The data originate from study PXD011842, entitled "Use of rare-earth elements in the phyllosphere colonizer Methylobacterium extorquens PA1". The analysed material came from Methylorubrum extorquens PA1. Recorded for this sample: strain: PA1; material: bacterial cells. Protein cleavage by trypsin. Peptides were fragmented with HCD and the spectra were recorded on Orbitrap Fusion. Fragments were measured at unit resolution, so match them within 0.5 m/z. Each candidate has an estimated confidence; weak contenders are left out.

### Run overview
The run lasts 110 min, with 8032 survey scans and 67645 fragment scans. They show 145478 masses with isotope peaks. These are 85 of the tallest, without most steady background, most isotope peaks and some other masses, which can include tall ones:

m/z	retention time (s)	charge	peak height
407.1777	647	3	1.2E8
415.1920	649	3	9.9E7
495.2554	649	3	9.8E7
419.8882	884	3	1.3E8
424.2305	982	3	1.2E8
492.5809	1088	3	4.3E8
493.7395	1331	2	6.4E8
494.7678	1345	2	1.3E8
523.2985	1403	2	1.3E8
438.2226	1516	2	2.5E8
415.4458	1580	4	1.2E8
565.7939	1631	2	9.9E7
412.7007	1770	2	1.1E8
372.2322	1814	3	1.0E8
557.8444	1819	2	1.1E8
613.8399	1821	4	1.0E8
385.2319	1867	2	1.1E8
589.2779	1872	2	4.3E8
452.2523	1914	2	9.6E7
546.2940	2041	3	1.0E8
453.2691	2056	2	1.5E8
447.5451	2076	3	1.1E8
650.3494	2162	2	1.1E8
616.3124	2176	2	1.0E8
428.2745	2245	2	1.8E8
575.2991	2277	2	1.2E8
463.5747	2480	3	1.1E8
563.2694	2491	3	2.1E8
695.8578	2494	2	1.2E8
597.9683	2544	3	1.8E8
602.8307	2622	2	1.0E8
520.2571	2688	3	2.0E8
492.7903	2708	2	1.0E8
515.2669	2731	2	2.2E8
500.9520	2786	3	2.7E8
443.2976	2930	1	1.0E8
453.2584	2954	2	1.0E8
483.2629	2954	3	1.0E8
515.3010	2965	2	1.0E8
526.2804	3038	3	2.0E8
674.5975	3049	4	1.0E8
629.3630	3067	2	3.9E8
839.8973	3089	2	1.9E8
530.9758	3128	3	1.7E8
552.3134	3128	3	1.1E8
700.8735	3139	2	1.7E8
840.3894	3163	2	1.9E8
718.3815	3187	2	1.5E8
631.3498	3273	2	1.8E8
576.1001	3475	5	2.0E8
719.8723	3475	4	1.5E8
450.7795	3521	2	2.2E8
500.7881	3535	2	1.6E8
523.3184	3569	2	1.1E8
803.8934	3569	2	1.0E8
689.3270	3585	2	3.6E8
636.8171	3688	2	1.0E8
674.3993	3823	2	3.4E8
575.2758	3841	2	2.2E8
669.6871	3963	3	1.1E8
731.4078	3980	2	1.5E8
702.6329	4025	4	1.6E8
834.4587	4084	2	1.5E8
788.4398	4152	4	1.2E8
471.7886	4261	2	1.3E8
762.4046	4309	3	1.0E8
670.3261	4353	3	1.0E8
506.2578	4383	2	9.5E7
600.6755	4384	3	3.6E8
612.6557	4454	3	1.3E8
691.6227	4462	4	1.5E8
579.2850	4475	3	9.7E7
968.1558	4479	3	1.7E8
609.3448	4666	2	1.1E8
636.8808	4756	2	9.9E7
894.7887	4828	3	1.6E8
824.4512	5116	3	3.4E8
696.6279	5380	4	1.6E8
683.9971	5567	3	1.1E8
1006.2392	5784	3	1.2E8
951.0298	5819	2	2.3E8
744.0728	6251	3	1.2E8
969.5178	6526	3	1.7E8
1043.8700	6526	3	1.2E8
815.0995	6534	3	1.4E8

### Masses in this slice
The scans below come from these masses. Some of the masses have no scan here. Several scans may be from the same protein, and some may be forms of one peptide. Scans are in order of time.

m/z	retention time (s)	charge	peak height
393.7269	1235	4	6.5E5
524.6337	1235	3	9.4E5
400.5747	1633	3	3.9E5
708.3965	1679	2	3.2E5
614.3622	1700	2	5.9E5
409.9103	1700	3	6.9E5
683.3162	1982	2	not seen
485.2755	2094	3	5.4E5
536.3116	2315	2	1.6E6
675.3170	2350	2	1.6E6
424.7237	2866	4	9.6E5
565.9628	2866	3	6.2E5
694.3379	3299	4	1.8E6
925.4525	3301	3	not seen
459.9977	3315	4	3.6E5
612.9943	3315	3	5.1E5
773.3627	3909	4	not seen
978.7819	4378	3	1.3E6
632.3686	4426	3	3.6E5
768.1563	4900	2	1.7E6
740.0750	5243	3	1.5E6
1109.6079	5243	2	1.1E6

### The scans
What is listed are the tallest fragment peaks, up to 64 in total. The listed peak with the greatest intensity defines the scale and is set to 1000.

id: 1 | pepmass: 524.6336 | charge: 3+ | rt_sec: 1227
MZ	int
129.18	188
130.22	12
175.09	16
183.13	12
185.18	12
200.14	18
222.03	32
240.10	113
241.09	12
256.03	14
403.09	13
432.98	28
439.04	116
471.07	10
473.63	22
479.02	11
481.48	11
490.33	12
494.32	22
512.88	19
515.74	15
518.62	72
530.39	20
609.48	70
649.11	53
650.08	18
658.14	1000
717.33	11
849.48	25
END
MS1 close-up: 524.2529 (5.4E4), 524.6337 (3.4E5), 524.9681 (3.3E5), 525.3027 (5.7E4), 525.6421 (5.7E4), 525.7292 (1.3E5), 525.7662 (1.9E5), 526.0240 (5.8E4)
Best candidate: EKPGTIVISTSQRR
Est. probability: 90%
Source protein: L,D-transpeptidase (KEC54_18330, A0AAX3WB33, Methylorubrum extorquens)
What each peak is: [(240.10, "b2-H2O"), (439.04, "y12^3"), (473.63, "y8^2"), (518.62, "p-H2O^3"), (649.11, "y12-H2O^2"), (658.14, "y12^2")]

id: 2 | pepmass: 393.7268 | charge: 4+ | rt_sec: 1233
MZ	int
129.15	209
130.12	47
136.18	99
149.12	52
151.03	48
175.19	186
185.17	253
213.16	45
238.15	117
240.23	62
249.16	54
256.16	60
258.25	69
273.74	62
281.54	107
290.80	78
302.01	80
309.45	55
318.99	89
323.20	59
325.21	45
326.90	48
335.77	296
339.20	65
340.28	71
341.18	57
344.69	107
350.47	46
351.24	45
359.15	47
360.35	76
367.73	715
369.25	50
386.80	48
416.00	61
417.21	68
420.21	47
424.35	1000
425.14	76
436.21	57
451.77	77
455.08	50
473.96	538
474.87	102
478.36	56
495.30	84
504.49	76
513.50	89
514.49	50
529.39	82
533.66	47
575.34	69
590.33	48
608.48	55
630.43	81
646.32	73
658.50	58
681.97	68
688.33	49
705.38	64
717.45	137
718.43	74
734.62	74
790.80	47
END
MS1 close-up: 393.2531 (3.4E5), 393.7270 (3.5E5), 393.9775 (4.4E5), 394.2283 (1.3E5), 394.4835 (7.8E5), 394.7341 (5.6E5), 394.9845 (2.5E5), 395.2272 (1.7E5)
Best candidate: EKPGTIVISTSQRR
Est. probability: 99%
Source protein: L,D-transpeptidase (KEC54_18330, A0AAX3WB33, Methylorubrum extorquens)
What each peak is: [(175.19, "y1"), (258.25, "b2"), (367.73, "y6^2"), (424.35, "y7^2"), (473.96, "y8^2"), (495.30, "b5-H2O"), (513.50, "b5 or b10^2"), (529.39, "y4-NH3"), (630.43, "y5-NH3"), (717.45, "y6-NH3"), (718.43, "y6-NH3+i")]

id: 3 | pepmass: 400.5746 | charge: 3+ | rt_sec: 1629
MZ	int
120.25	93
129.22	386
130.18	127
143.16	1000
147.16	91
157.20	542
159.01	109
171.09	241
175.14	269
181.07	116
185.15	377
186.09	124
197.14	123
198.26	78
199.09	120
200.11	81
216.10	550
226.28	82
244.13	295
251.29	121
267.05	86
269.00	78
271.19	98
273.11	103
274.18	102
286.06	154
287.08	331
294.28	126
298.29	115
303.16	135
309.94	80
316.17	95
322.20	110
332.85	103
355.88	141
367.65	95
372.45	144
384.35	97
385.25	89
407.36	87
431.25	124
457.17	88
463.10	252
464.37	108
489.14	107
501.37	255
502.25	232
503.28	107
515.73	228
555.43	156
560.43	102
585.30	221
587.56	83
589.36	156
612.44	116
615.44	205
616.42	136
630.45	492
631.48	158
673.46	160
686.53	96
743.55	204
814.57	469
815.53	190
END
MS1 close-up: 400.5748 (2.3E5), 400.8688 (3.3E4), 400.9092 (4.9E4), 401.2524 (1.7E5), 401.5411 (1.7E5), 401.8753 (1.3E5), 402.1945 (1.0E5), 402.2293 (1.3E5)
Best candidate: AVSQAIEVVRK
Est. probability: 99%
Source protein: Protein translocase subunit SecD (secD, A0A1S1P3C0, Methylorubrum extorquens)
What each peak is: [(129.22, "y1-H2O"), (143.16, "a2"), (147.16, "y1"), (171.09, "b2"), (303.16, "y2"), (372.45, "y6^2"), (384.35, "y3-H2O"), (501.37, "y4"), (630.45, "y5"), (631.48, "y5+i"), (743.55, "y6"), (814.57, "y7"), (815.53, "y7+i")]

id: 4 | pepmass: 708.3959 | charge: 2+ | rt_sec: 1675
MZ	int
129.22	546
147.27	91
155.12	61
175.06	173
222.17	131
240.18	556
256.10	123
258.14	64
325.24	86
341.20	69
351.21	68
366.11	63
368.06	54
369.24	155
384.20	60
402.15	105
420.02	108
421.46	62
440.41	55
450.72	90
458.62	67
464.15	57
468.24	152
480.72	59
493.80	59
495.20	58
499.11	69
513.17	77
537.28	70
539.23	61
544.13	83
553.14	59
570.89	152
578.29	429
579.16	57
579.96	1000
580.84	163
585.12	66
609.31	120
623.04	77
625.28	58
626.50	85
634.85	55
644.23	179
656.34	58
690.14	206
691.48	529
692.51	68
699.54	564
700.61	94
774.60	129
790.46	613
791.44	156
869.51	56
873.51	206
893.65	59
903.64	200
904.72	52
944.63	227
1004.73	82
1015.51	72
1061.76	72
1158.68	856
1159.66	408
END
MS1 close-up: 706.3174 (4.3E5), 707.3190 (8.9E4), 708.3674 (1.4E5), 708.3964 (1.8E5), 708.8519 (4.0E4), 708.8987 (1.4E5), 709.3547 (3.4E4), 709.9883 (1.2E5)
Best candidate: EKPGTIVISTSQR
Est. probability: 99%
Source protein: L,D-transpeptidase (KEC54_18330, A0AAX3WB33, Methylorubrum extorquens)
What each peak is: [(175.06, "y1"), (240.18, "b2-H2O"), (258.14, "b2"), (384.20, "a4"), (420.02, "b8^2"), (495.20, "b5-H2O"), (513.17, "b5"), (570.89, "y11-H2O^2"), (578.29, "y5"), (579.16, "y5+i"), (579.96, "y11^2"), (609.31, "b6-NH3"), (626.50, "b6"), (644.23, "y12^2"), (691.48, "y6"), (692.51, "y6+i"), (699.54, "p-H2O^2"), (790.46, "y7"), (791.44, "y7+i"), (903.64, "y8"), (904.72, "y8+i"), (1004.73, "y9"), (1061.76, "y10"), (1158.68, "y11"), (1159.66, "y11+i")]

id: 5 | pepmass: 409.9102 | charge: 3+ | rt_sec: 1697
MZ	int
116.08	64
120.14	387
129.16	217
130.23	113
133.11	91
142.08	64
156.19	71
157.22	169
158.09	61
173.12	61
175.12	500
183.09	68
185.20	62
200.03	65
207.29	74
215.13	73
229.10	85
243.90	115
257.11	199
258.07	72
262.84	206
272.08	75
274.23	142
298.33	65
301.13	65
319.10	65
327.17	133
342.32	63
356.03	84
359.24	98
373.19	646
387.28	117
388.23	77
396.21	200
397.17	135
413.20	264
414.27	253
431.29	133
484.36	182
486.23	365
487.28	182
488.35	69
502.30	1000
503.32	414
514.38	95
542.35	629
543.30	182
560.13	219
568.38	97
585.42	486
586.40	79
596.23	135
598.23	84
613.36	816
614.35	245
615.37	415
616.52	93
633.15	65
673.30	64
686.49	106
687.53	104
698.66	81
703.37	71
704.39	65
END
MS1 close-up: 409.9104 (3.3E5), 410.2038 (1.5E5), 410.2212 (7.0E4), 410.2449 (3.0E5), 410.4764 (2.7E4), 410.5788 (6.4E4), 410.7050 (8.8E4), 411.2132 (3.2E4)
Best candidate: RAVSQAIEVVR
Est. probability: 99%
Source protein: Protein translocase subunit SecD (secD, A0A1S1P3C0, Methylorubrum extorquens)
What each peak is: [(129.16, "a1"), (175.12, "y1"), (262.84, "b5-H2O^2"), (274.23, "y2"), (327.17, "b3"), (373.19, "y3"), (396.21, "b4-H2O"), (502.30, "y4"), (503.32, "y4+i"), (542.35, "b5"), (543.30, "b5+i"), (613.36, "b6"), (614.35, "b6+i"), (615.37, "y5"), (616.52, "y5+i"), (686.49, "y6")]

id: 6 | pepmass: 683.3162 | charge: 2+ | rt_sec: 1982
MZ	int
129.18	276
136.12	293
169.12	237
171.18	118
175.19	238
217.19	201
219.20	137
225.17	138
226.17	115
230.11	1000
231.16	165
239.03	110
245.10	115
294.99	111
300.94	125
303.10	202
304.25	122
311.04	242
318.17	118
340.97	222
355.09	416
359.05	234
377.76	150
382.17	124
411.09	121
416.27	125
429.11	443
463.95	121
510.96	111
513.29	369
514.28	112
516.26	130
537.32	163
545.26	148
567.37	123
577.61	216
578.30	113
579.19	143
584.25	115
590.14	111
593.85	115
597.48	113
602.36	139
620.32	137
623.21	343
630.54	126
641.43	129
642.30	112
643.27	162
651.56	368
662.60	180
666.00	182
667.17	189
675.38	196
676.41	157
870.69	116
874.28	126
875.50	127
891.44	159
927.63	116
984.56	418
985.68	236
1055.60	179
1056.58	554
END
Best candidate: YM[Oxidation]AGGQDNPLGAR
Est. probability: 99%
Source protein: L,D-transpeptidase (KEC54_18330, A0AAX3WB33, Methylorubrum extorquens)
What each peak is: [(175.19, "y1"), (303.10, "y3"), (311.04, "b2"), (382.17, "b3"), (411.09, "a4"), (416.27, "y4"), (513.29, "y5"), (514.28, "y5+i"), (927.63, "y9"), (984.56, "y10"), (985.68, "y10+i"), (1055.60, "y11")]

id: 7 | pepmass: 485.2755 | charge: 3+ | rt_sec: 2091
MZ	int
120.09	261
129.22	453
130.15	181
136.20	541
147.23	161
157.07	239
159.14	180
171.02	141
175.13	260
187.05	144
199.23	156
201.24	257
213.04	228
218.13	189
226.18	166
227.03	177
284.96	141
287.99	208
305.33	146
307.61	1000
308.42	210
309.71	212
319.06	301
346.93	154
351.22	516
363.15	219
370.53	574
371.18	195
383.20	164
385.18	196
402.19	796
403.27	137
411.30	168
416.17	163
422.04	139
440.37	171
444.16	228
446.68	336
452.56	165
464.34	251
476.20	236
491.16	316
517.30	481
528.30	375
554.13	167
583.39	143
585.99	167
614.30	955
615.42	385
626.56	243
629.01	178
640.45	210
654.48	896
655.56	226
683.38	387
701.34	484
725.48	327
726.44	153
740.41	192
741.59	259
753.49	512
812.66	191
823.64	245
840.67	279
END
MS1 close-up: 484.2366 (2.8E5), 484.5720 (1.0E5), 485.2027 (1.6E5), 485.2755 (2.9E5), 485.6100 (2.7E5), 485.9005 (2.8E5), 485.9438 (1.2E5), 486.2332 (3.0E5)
Best candidate: ILREAAVSPDGGIR
Est. probability: 99%
Source protein: Protein translocase subunit SecD (secD, A0A1S1P3C0, Methylorubrum extorquens)
What each peak is: [(175.13, "y1"), (199.23, "a2"), (351.22, "y7^2"), (383.20, "b3"), (402.19, "y4"), (403.27, "y4+i"), (517.30, "y5"), (583.39, "b5"), (614.30, "y6"), (615.42, "y6+i"), (640.45, "b13^2"), (654.48, "b6"), (655.56, "b6+i"), (701.34, "y7"), (753.49, "b7")]

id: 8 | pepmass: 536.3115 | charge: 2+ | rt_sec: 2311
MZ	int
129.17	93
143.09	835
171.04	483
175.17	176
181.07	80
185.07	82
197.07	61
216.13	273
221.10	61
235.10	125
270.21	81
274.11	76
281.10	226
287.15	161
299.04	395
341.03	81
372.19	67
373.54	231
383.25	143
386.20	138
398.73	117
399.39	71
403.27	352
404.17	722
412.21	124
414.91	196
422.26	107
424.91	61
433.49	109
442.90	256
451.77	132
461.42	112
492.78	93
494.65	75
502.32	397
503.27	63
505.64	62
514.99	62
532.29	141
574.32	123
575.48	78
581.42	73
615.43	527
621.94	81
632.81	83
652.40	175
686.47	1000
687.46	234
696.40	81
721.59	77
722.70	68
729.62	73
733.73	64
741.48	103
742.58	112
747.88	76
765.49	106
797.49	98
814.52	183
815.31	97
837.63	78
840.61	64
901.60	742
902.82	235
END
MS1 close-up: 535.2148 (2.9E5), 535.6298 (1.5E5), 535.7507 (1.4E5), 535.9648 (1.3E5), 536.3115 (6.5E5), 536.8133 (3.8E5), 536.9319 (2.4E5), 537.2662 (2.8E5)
Relative to scan 3, the neutral mass is about 128.09 Da lighter. Shared peaks include scan 3's b2. Moved by the same mass: scan 3's y2 to 175.17 (y1 here), y5 to 502.32 (y4 here), y6 to 615.43 (y5 here), y7 to 686.47 (y6 here).
Best candidate: AVSQAIEVVR
Est. probability: 99%
Source protein: Protein translocase subunit SecD (secD, A0A1S1P3C0, Methylorubrum extorquens)
What each peak is: [(143.09, "a2"), (171.04, "b2"), (175.17, "y1"), (274.11, "y2"), (386.20, "b4"), (502.32, "y4"), (503.27, "y4+i"), (615.43, "y5"), (686.47, "y6"), (687.46, "y6+i"), (797.49, "y7-NH3"), (814.52, "y7"), (901.60, "y8")]

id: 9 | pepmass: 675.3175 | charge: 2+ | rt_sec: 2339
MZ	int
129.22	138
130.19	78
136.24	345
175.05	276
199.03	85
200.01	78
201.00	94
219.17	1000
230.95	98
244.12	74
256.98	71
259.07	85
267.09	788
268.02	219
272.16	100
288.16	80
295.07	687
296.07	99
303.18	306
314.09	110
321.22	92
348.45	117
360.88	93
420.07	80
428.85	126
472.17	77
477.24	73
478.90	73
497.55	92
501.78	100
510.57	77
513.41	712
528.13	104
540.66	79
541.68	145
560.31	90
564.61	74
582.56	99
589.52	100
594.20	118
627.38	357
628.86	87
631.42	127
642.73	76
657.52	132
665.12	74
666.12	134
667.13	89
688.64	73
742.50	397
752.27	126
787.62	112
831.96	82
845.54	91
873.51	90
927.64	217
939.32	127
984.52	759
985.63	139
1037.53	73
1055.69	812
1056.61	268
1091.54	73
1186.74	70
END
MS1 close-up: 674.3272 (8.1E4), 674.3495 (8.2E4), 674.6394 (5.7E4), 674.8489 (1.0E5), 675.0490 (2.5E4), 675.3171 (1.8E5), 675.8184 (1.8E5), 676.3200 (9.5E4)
Relative to scan 6, this peptide measures about 16.00 Da lighter. Recurring here: scan 6's y1, y3, y5, y9, y10 and y11. Shifted by that mass: scan 6's b2 to 295.07.
Best candidate: YMAGGQDNPLGAR
Est. probability: 99%
Source protein: L,D-transpeptidase (KEC54_18330, A0AAX3WB33, Methylorubrum extorquens)
What each peak is: [(175.05, "y1"), (267.09, "a2"), (295.07, "b2"), (303.18, "y3"), (513.41, "y5"), (627.38, "y6"), (742.50, "y7"), (927.64, "y9"), (984.52, "y10"), (985.63, "y10+i"), (1037.53, "y11-H2O"), (1055.69, "y11"), (1056.61, "y11+i"), (1186.74, "y12")]

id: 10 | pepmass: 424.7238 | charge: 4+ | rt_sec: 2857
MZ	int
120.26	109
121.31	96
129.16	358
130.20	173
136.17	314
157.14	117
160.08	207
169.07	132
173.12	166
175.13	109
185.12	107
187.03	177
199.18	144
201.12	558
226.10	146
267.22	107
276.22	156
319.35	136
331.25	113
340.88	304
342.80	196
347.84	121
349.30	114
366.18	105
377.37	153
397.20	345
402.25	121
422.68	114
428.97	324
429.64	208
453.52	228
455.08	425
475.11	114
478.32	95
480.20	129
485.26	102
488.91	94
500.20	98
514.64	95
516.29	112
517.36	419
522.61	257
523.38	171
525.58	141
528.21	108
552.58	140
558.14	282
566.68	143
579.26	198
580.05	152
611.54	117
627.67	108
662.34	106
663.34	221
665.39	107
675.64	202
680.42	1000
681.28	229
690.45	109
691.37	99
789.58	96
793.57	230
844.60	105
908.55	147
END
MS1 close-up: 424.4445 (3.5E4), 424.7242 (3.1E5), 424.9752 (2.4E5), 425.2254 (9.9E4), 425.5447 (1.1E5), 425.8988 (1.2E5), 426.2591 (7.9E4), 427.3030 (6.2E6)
Best candidate: MTNKDVVDLYDRVK
Est. probability: 99%
Source protein: L,D-transpeptidase (KEC54_18330, A0AAX3WB33, Methylorubrum extorquens)
What each peak is: [(129.16, "y1-H2O"), (136.17, "imm Y"), (340.88, "y5^2"), (397.20, "y6^2"), (402.25, "y3"), (455.08, "y7^2"), (517.36, "y4"), (611.54, "y10^2"), (663.34, "y5-NH3"), (675.64, "y11^2"), (680.42, "y5"), (681.28, "y5+i"), (793.57, "y6"), (908.55, "y7")]

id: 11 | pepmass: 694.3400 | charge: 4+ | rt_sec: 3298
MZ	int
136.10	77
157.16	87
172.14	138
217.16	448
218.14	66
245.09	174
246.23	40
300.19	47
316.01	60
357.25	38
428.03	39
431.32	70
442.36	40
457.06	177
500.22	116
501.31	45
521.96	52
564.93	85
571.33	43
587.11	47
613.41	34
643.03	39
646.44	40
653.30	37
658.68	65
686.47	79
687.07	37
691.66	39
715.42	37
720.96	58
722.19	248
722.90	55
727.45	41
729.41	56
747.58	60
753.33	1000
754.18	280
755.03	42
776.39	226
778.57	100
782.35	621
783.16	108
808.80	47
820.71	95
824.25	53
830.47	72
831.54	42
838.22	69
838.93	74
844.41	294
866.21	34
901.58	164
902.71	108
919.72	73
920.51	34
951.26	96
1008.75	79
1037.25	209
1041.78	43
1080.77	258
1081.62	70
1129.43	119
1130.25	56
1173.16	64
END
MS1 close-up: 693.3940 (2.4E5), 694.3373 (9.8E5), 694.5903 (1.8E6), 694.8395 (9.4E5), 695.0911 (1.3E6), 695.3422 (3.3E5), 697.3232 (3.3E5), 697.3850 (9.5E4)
Best candidate: MLADSPSGDVDMLASKDEGGAKVPVER
Est. probability: 99%
Source protein: Protein translocase subunit SecD (secD, A0A1S1P3C0, Methylorubrum extorquens)
What each peak is: [(157.16, "y1-H2O"), (217.16, "a2"), (245.09, "b2"), (300.19, "y5^2"), (431.32, "b4"), (457.06, "y9^2"), (500.22, "y4"), (501.31, "y4+i"), (643.03, "y12^2"), (686.47, "y13^2"), (722.19, "y14^2"), (727.45, "y6"), (753.33, "y22^3"), (776.39, "y23-H2O^3 or y23-NH3^3"), (778.57, "y15^2"), (782.35, "y23^3"), (820.71, "y24^3"), (844.41, "y16^2 or y25^3"), (901.58, "y17^2"), (951.26, "y18^2"), (1008.75, "y19^2"), (1037.25, "y20^2"), (1080.77, "y21^2")]

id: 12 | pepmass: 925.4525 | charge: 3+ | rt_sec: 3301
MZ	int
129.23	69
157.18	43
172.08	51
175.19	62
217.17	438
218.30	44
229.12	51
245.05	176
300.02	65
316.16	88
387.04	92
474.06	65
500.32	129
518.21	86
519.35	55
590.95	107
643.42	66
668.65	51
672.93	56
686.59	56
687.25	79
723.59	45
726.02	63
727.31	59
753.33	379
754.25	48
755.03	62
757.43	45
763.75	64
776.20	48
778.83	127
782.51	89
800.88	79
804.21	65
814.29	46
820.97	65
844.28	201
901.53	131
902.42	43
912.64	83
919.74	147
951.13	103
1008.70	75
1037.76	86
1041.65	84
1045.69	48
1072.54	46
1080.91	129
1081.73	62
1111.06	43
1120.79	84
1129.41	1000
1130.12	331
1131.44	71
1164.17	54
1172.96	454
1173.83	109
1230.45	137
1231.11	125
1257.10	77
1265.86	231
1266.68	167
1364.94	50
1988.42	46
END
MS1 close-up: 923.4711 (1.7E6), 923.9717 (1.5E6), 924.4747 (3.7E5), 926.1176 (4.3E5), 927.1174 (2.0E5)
The same neutral mass as scan 11, at another charge and at about the same time. Recurring here: scan 11's y13^2, y15^2, y17^2, y18^2, y19^2, y21^2, y22^3 and y23^3.
Best candidate: MLADSPSGDVDMLASKDEGGAKVPVER
Est. probability: 99%
Source protein: Protein translocase subunit SecD (secD, A0A1S1P3C0, Methylorubrum extorquens)
What each peak is: [(157.18, "y1-H2O"), (175.19, "y1"), (217.17, "a2"), (245.05, "b2"), (316.16, "b3"), (500.32, "y4"), (518.21, "b5"), (672.93, "y19^3"), (686.59, "y13^2"), (727.31, "y6"), (753.33, "y22^3"), (778.83, "y15^2"), (782.51, "y23^3"), (800.88, "b16-H2O^2"), (844.28, "y16^2 or y25^3"), (901.53, "y17^2"), (912.64, "y9"), (919.74, "p-H2O^3"), (951.13, "y18^2"), (1008.70, "y19^2"), (1041.65, "y10"), (1080.91, "y21^2"), (1129.41, "y22^2"), (1172.96, "y23^2"), (1230.45, "y24^2"), (1265.86, "y25^2")]

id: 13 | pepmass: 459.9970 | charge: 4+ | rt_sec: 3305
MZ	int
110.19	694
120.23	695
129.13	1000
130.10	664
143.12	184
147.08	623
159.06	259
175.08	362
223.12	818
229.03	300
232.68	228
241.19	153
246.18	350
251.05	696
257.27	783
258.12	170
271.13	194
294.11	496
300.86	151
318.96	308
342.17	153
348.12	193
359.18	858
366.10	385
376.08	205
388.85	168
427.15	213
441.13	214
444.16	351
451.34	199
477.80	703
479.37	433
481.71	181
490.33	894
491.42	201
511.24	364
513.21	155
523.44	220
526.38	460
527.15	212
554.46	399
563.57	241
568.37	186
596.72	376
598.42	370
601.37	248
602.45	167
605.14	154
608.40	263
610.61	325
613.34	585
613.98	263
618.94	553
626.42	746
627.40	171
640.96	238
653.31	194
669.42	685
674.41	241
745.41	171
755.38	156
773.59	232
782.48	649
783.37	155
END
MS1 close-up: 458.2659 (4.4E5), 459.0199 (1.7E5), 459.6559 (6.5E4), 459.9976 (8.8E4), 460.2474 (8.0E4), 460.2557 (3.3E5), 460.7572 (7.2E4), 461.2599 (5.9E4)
Best candidate: KEWPAWRPPAQMLAR
Est. probability: 98%
Source protein: L,D-transpeptidase (KEC54_18330, A0AAX3WB33, Methylorubrum extorquens)
What each peak is: [(159.06, "imm W"), (175.08, "y1"), (246.18, "y2"), (271.13, "b4^2"), (318.96, "b7^3"), (342.17, "y3-NH3"), (359.18, "y3"), (427.15, "b3-NH3"), (444.16, "b3"), (477.80, "b7^2"), (490.33, "y4"), (491.42, "y4+i"), (526.38, "b8^2"), (601.37, "b10-H2O^2 or y5-NH3"), (610.61, "b10^2"), (613.34, "y10^2"), (674.41, "b11^2")]

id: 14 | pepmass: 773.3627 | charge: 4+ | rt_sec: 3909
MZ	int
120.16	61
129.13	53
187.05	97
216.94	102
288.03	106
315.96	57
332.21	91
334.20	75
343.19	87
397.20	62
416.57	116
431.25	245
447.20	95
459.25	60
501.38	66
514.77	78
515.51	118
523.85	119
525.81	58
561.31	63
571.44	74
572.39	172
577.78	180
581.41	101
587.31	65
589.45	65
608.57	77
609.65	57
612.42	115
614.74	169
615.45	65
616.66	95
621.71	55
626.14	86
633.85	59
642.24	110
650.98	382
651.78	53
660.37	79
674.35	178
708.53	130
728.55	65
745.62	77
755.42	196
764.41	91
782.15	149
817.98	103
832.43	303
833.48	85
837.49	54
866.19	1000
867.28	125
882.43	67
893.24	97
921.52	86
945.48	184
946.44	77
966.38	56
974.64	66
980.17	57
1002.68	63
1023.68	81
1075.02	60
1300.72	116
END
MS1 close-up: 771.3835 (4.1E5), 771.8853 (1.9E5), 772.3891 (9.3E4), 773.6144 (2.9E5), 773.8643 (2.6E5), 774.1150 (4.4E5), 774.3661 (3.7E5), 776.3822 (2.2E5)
Best candidate: RVMADGSDLTDAQPAFDPQTHEPMVSFK
Est. probability: 90%
Source protein: Protein translocase subunit SecD (secD, A0A1S1P3C0, Methylorubrum extorquens)
What each peak is: [(120.16, "imm F"), (315.96, "b6^2"), (523.85, "b10^2"), (577.78, "y15^3"), (581.41, "b11^2"), (612.42, "b6-H2O"), (650.98, "y11^2"), (708.53, "y6"), (782.15, "y13^2"), (832.43, "b8"), (833.48, "b8+i"), (837.49, "y7"), (866.19, "y15^2"), (945.48, "b9"), (946.44, "b9+i"), (974.64, "y8"), (1300.72, "y11")]

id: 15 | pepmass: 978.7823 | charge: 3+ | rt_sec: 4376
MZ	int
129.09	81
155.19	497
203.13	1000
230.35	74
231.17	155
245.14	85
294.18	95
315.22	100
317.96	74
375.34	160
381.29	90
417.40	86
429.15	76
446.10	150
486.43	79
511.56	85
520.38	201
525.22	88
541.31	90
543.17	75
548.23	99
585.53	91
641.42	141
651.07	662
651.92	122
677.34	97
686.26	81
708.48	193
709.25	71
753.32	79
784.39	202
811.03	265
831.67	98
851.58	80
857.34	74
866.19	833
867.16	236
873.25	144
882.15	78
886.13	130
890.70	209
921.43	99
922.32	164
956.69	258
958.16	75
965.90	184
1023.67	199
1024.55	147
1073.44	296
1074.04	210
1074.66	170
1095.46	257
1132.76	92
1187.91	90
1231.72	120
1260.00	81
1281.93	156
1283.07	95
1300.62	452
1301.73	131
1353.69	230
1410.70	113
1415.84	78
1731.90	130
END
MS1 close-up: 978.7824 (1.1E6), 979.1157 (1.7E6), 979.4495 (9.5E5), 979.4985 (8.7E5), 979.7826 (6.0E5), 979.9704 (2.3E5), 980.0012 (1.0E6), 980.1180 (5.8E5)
Relative to scan 14, the neutral mass is about 156.10 Da lighter. Shared peaks include that scan's y6, y11 and y15^2.
Best candidate: VMADGSDLTDAQPAFDPQTHEPMVSFK
Est. probability: 99%
Source protein: Protein translocase subunit SecD (secD, A0A1S1P3C0, Methylorubrum extorquens)
What each peak is: [(129.09, "y1-H2O"), (203.13, "a2"), (231.17, "b2"), (294.18, "y2"), (381.29, "y3"), (417.40, "b4"), (543.17, "b6-H2O"), (651.07, "y11^2 or b13^2"), (708.48, "y6"), (866.19, "y15^2"), (890.70, "b9"), (956.69, "y17-H2O^2 or y8-H2O"), (965.90, "y17^2"), (1073.44, "y19^2"), (1187.91, "y21^2"), (1260.00, "y23^2"), (1300.62, "y11"), (1415.84, "y12"), (1731.90, "b17")]

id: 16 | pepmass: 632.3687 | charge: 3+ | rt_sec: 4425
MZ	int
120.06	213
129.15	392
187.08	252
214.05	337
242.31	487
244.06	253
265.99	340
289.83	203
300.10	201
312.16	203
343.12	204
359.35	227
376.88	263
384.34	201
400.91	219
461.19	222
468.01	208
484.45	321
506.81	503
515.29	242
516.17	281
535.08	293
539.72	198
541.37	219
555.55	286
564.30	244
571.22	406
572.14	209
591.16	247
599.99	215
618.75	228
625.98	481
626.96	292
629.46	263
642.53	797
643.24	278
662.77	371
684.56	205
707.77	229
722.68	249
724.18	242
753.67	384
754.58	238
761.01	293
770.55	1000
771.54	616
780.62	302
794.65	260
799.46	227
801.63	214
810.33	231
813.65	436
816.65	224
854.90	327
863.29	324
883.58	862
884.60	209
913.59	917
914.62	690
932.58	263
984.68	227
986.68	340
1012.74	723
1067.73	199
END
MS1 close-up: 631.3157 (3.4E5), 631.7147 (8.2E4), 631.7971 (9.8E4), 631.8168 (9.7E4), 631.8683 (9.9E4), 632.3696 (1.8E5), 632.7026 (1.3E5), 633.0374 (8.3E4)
Best candidate: RMAIVLDNVIQSAPVIR
Est. probability: 99%
Source protein: Protein translocase subunit SecD (secD, A0A1S1P3C0, Methylorubrum extorquens)
What each peak is: [(129.15, "a1"), (359.35, "b3"), (484.45, "y4"), (506.81, "b9^2"), (555.55, "y5"), (642.53, "y6"), (662.77, "y12^2"), (684.56, "b6"), (770.55, "y7"), (771.54, "y7+i"), (799.46, "b7"), (883.58, "y8"), (884.60, "y8+i"), (913.59, "b8"), (914.62, "b8+i"), (1012.74, "b9")]

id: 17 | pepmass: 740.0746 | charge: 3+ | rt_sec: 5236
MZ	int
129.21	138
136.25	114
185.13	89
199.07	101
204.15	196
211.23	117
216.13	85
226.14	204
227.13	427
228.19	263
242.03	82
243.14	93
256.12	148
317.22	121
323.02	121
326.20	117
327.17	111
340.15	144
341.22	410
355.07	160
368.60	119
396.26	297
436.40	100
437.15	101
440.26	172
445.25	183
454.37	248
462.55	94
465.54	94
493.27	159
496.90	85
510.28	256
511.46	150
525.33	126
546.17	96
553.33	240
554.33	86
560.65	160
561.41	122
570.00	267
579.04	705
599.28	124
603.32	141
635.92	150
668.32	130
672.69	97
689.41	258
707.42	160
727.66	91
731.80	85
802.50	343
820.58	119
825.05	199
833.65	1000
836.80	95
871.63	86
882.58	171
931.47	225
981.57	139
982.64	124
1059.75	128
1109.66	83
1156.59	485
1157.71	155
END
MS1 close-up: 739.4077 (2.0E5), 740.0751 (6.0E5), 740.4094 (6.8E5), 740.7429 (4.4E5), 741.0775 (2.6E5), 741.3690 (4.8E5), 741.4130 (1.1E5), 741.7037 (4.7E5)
Best candidate: ILVQVPGLQNPQELEDQLGK
Est. probability: 99%
Source protein: Protein translocase subunit SecD (secD, A0A1S1P3C0, Methylorubrum extorquens)
What each peak is: [(204.15, "y2"), (227.13, "b2"), (317.22, "y3"), (326.20, "b3"), (445.25, "y4"), (454.37, "b4"), (525.33, "a5"), (553.33, "b5"), (554.33, "b5+i"), (579.04, "y10^2"), (635.92, "y11^2"), (689.41, "y6 or b7-H2O"), (707.42, "b7"), (802.50, "y7"), (820.58, "b8"), (833.65, "y15^2"), (931.47, "y8"), (1156.59, "y10"), (1157.71, "y10+i")]

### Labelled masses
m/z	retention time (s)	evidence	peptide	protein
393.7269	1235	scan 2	EKPGTIVISTSQRR	L,D-transpeptidase (A0AAX3WB33)
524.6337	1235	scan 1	EKPGTIVISTSQRR	L,D-transpeptidase (A0AAX3WB33)
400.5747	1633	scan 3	AVSQAIEVVRK	secD
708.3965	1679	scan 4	EKPGTIVISTSQR	L,D-transpeptidase (A0AAX3WB33)
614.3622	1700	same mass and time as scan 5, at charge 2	RAVSQAIEVVR	secD
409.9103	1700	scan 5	RAVSQAIEVVR	secD
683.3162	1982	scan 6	YM[Oxidation]AGGQDNPLGAR	L,D-transpeptidase (A0AAX3WB33)
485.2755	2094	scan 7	ILREAAVSPDGGIR	secD
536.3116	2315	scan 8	AVSQAIEVVR	secD
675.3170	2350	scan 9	YMAGGQDNPLGAR	L,D-transpeptidase (A0AAX3WB33)
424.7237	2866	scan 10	MTNKDVVDLYDRVK	L,D-transpeptidase (A0AAX3WB33)
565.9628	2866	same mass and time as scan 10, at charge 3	MTNKDVVDLYDRVK	L,D-transpeptidase (A0AAX3WB33)
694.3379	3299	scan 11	MLADSPSGDVDMLASKDEGGAKVPVER	secD
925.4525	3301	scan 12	MLADSPSGDVDMLASKDEGGAKVPVER	secD
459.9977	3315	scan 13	KEWPAWRPPAQMLAR	L,D-transpeptidase (A0AAX3WB33)
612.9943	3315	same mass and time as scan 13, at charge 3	KEWPAWRPPAQMLAR	L,D-transpeptidase (A0AAX3WB33)
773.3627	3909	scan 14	RVMADGSDLTDAQPAFDPQTHEPMVSFK	secD
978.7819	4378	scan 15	VMADGSDLTDAQPAFDPQTHEPMVSFK	secD
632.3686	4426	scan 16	RMAIVLDNVIQSAPVIR	secD
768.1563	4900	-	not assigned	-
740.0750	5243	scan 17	ILVQVPGLQNPQELEDQLGK	secD
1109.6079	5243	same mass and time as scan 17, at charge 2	ILVQVPGLQNPQELEDQLGK	secD

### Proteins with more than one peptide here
- Scans 1, 2, 4, 6, 9, 10 and 13: 5 peptides of L,D-transpeptidase (KEC54_18330, A0AAX3WB33, Methylorubrum extorquens). These scans cover residues 66-79, 113-127, 134-146 and 177-190 of its 199 residues.
- Scans 3, 5, 7, 8, 11, 12, 14, 15, 16 and 17: 9 peptides of Protein translocase subunit SecD (secD, A0A1S1P3C0, Methylorubrum extorquens). These scans cover residues 89-102, 168-179, 199-218, 226-280 and 300-316 of its 532 residues.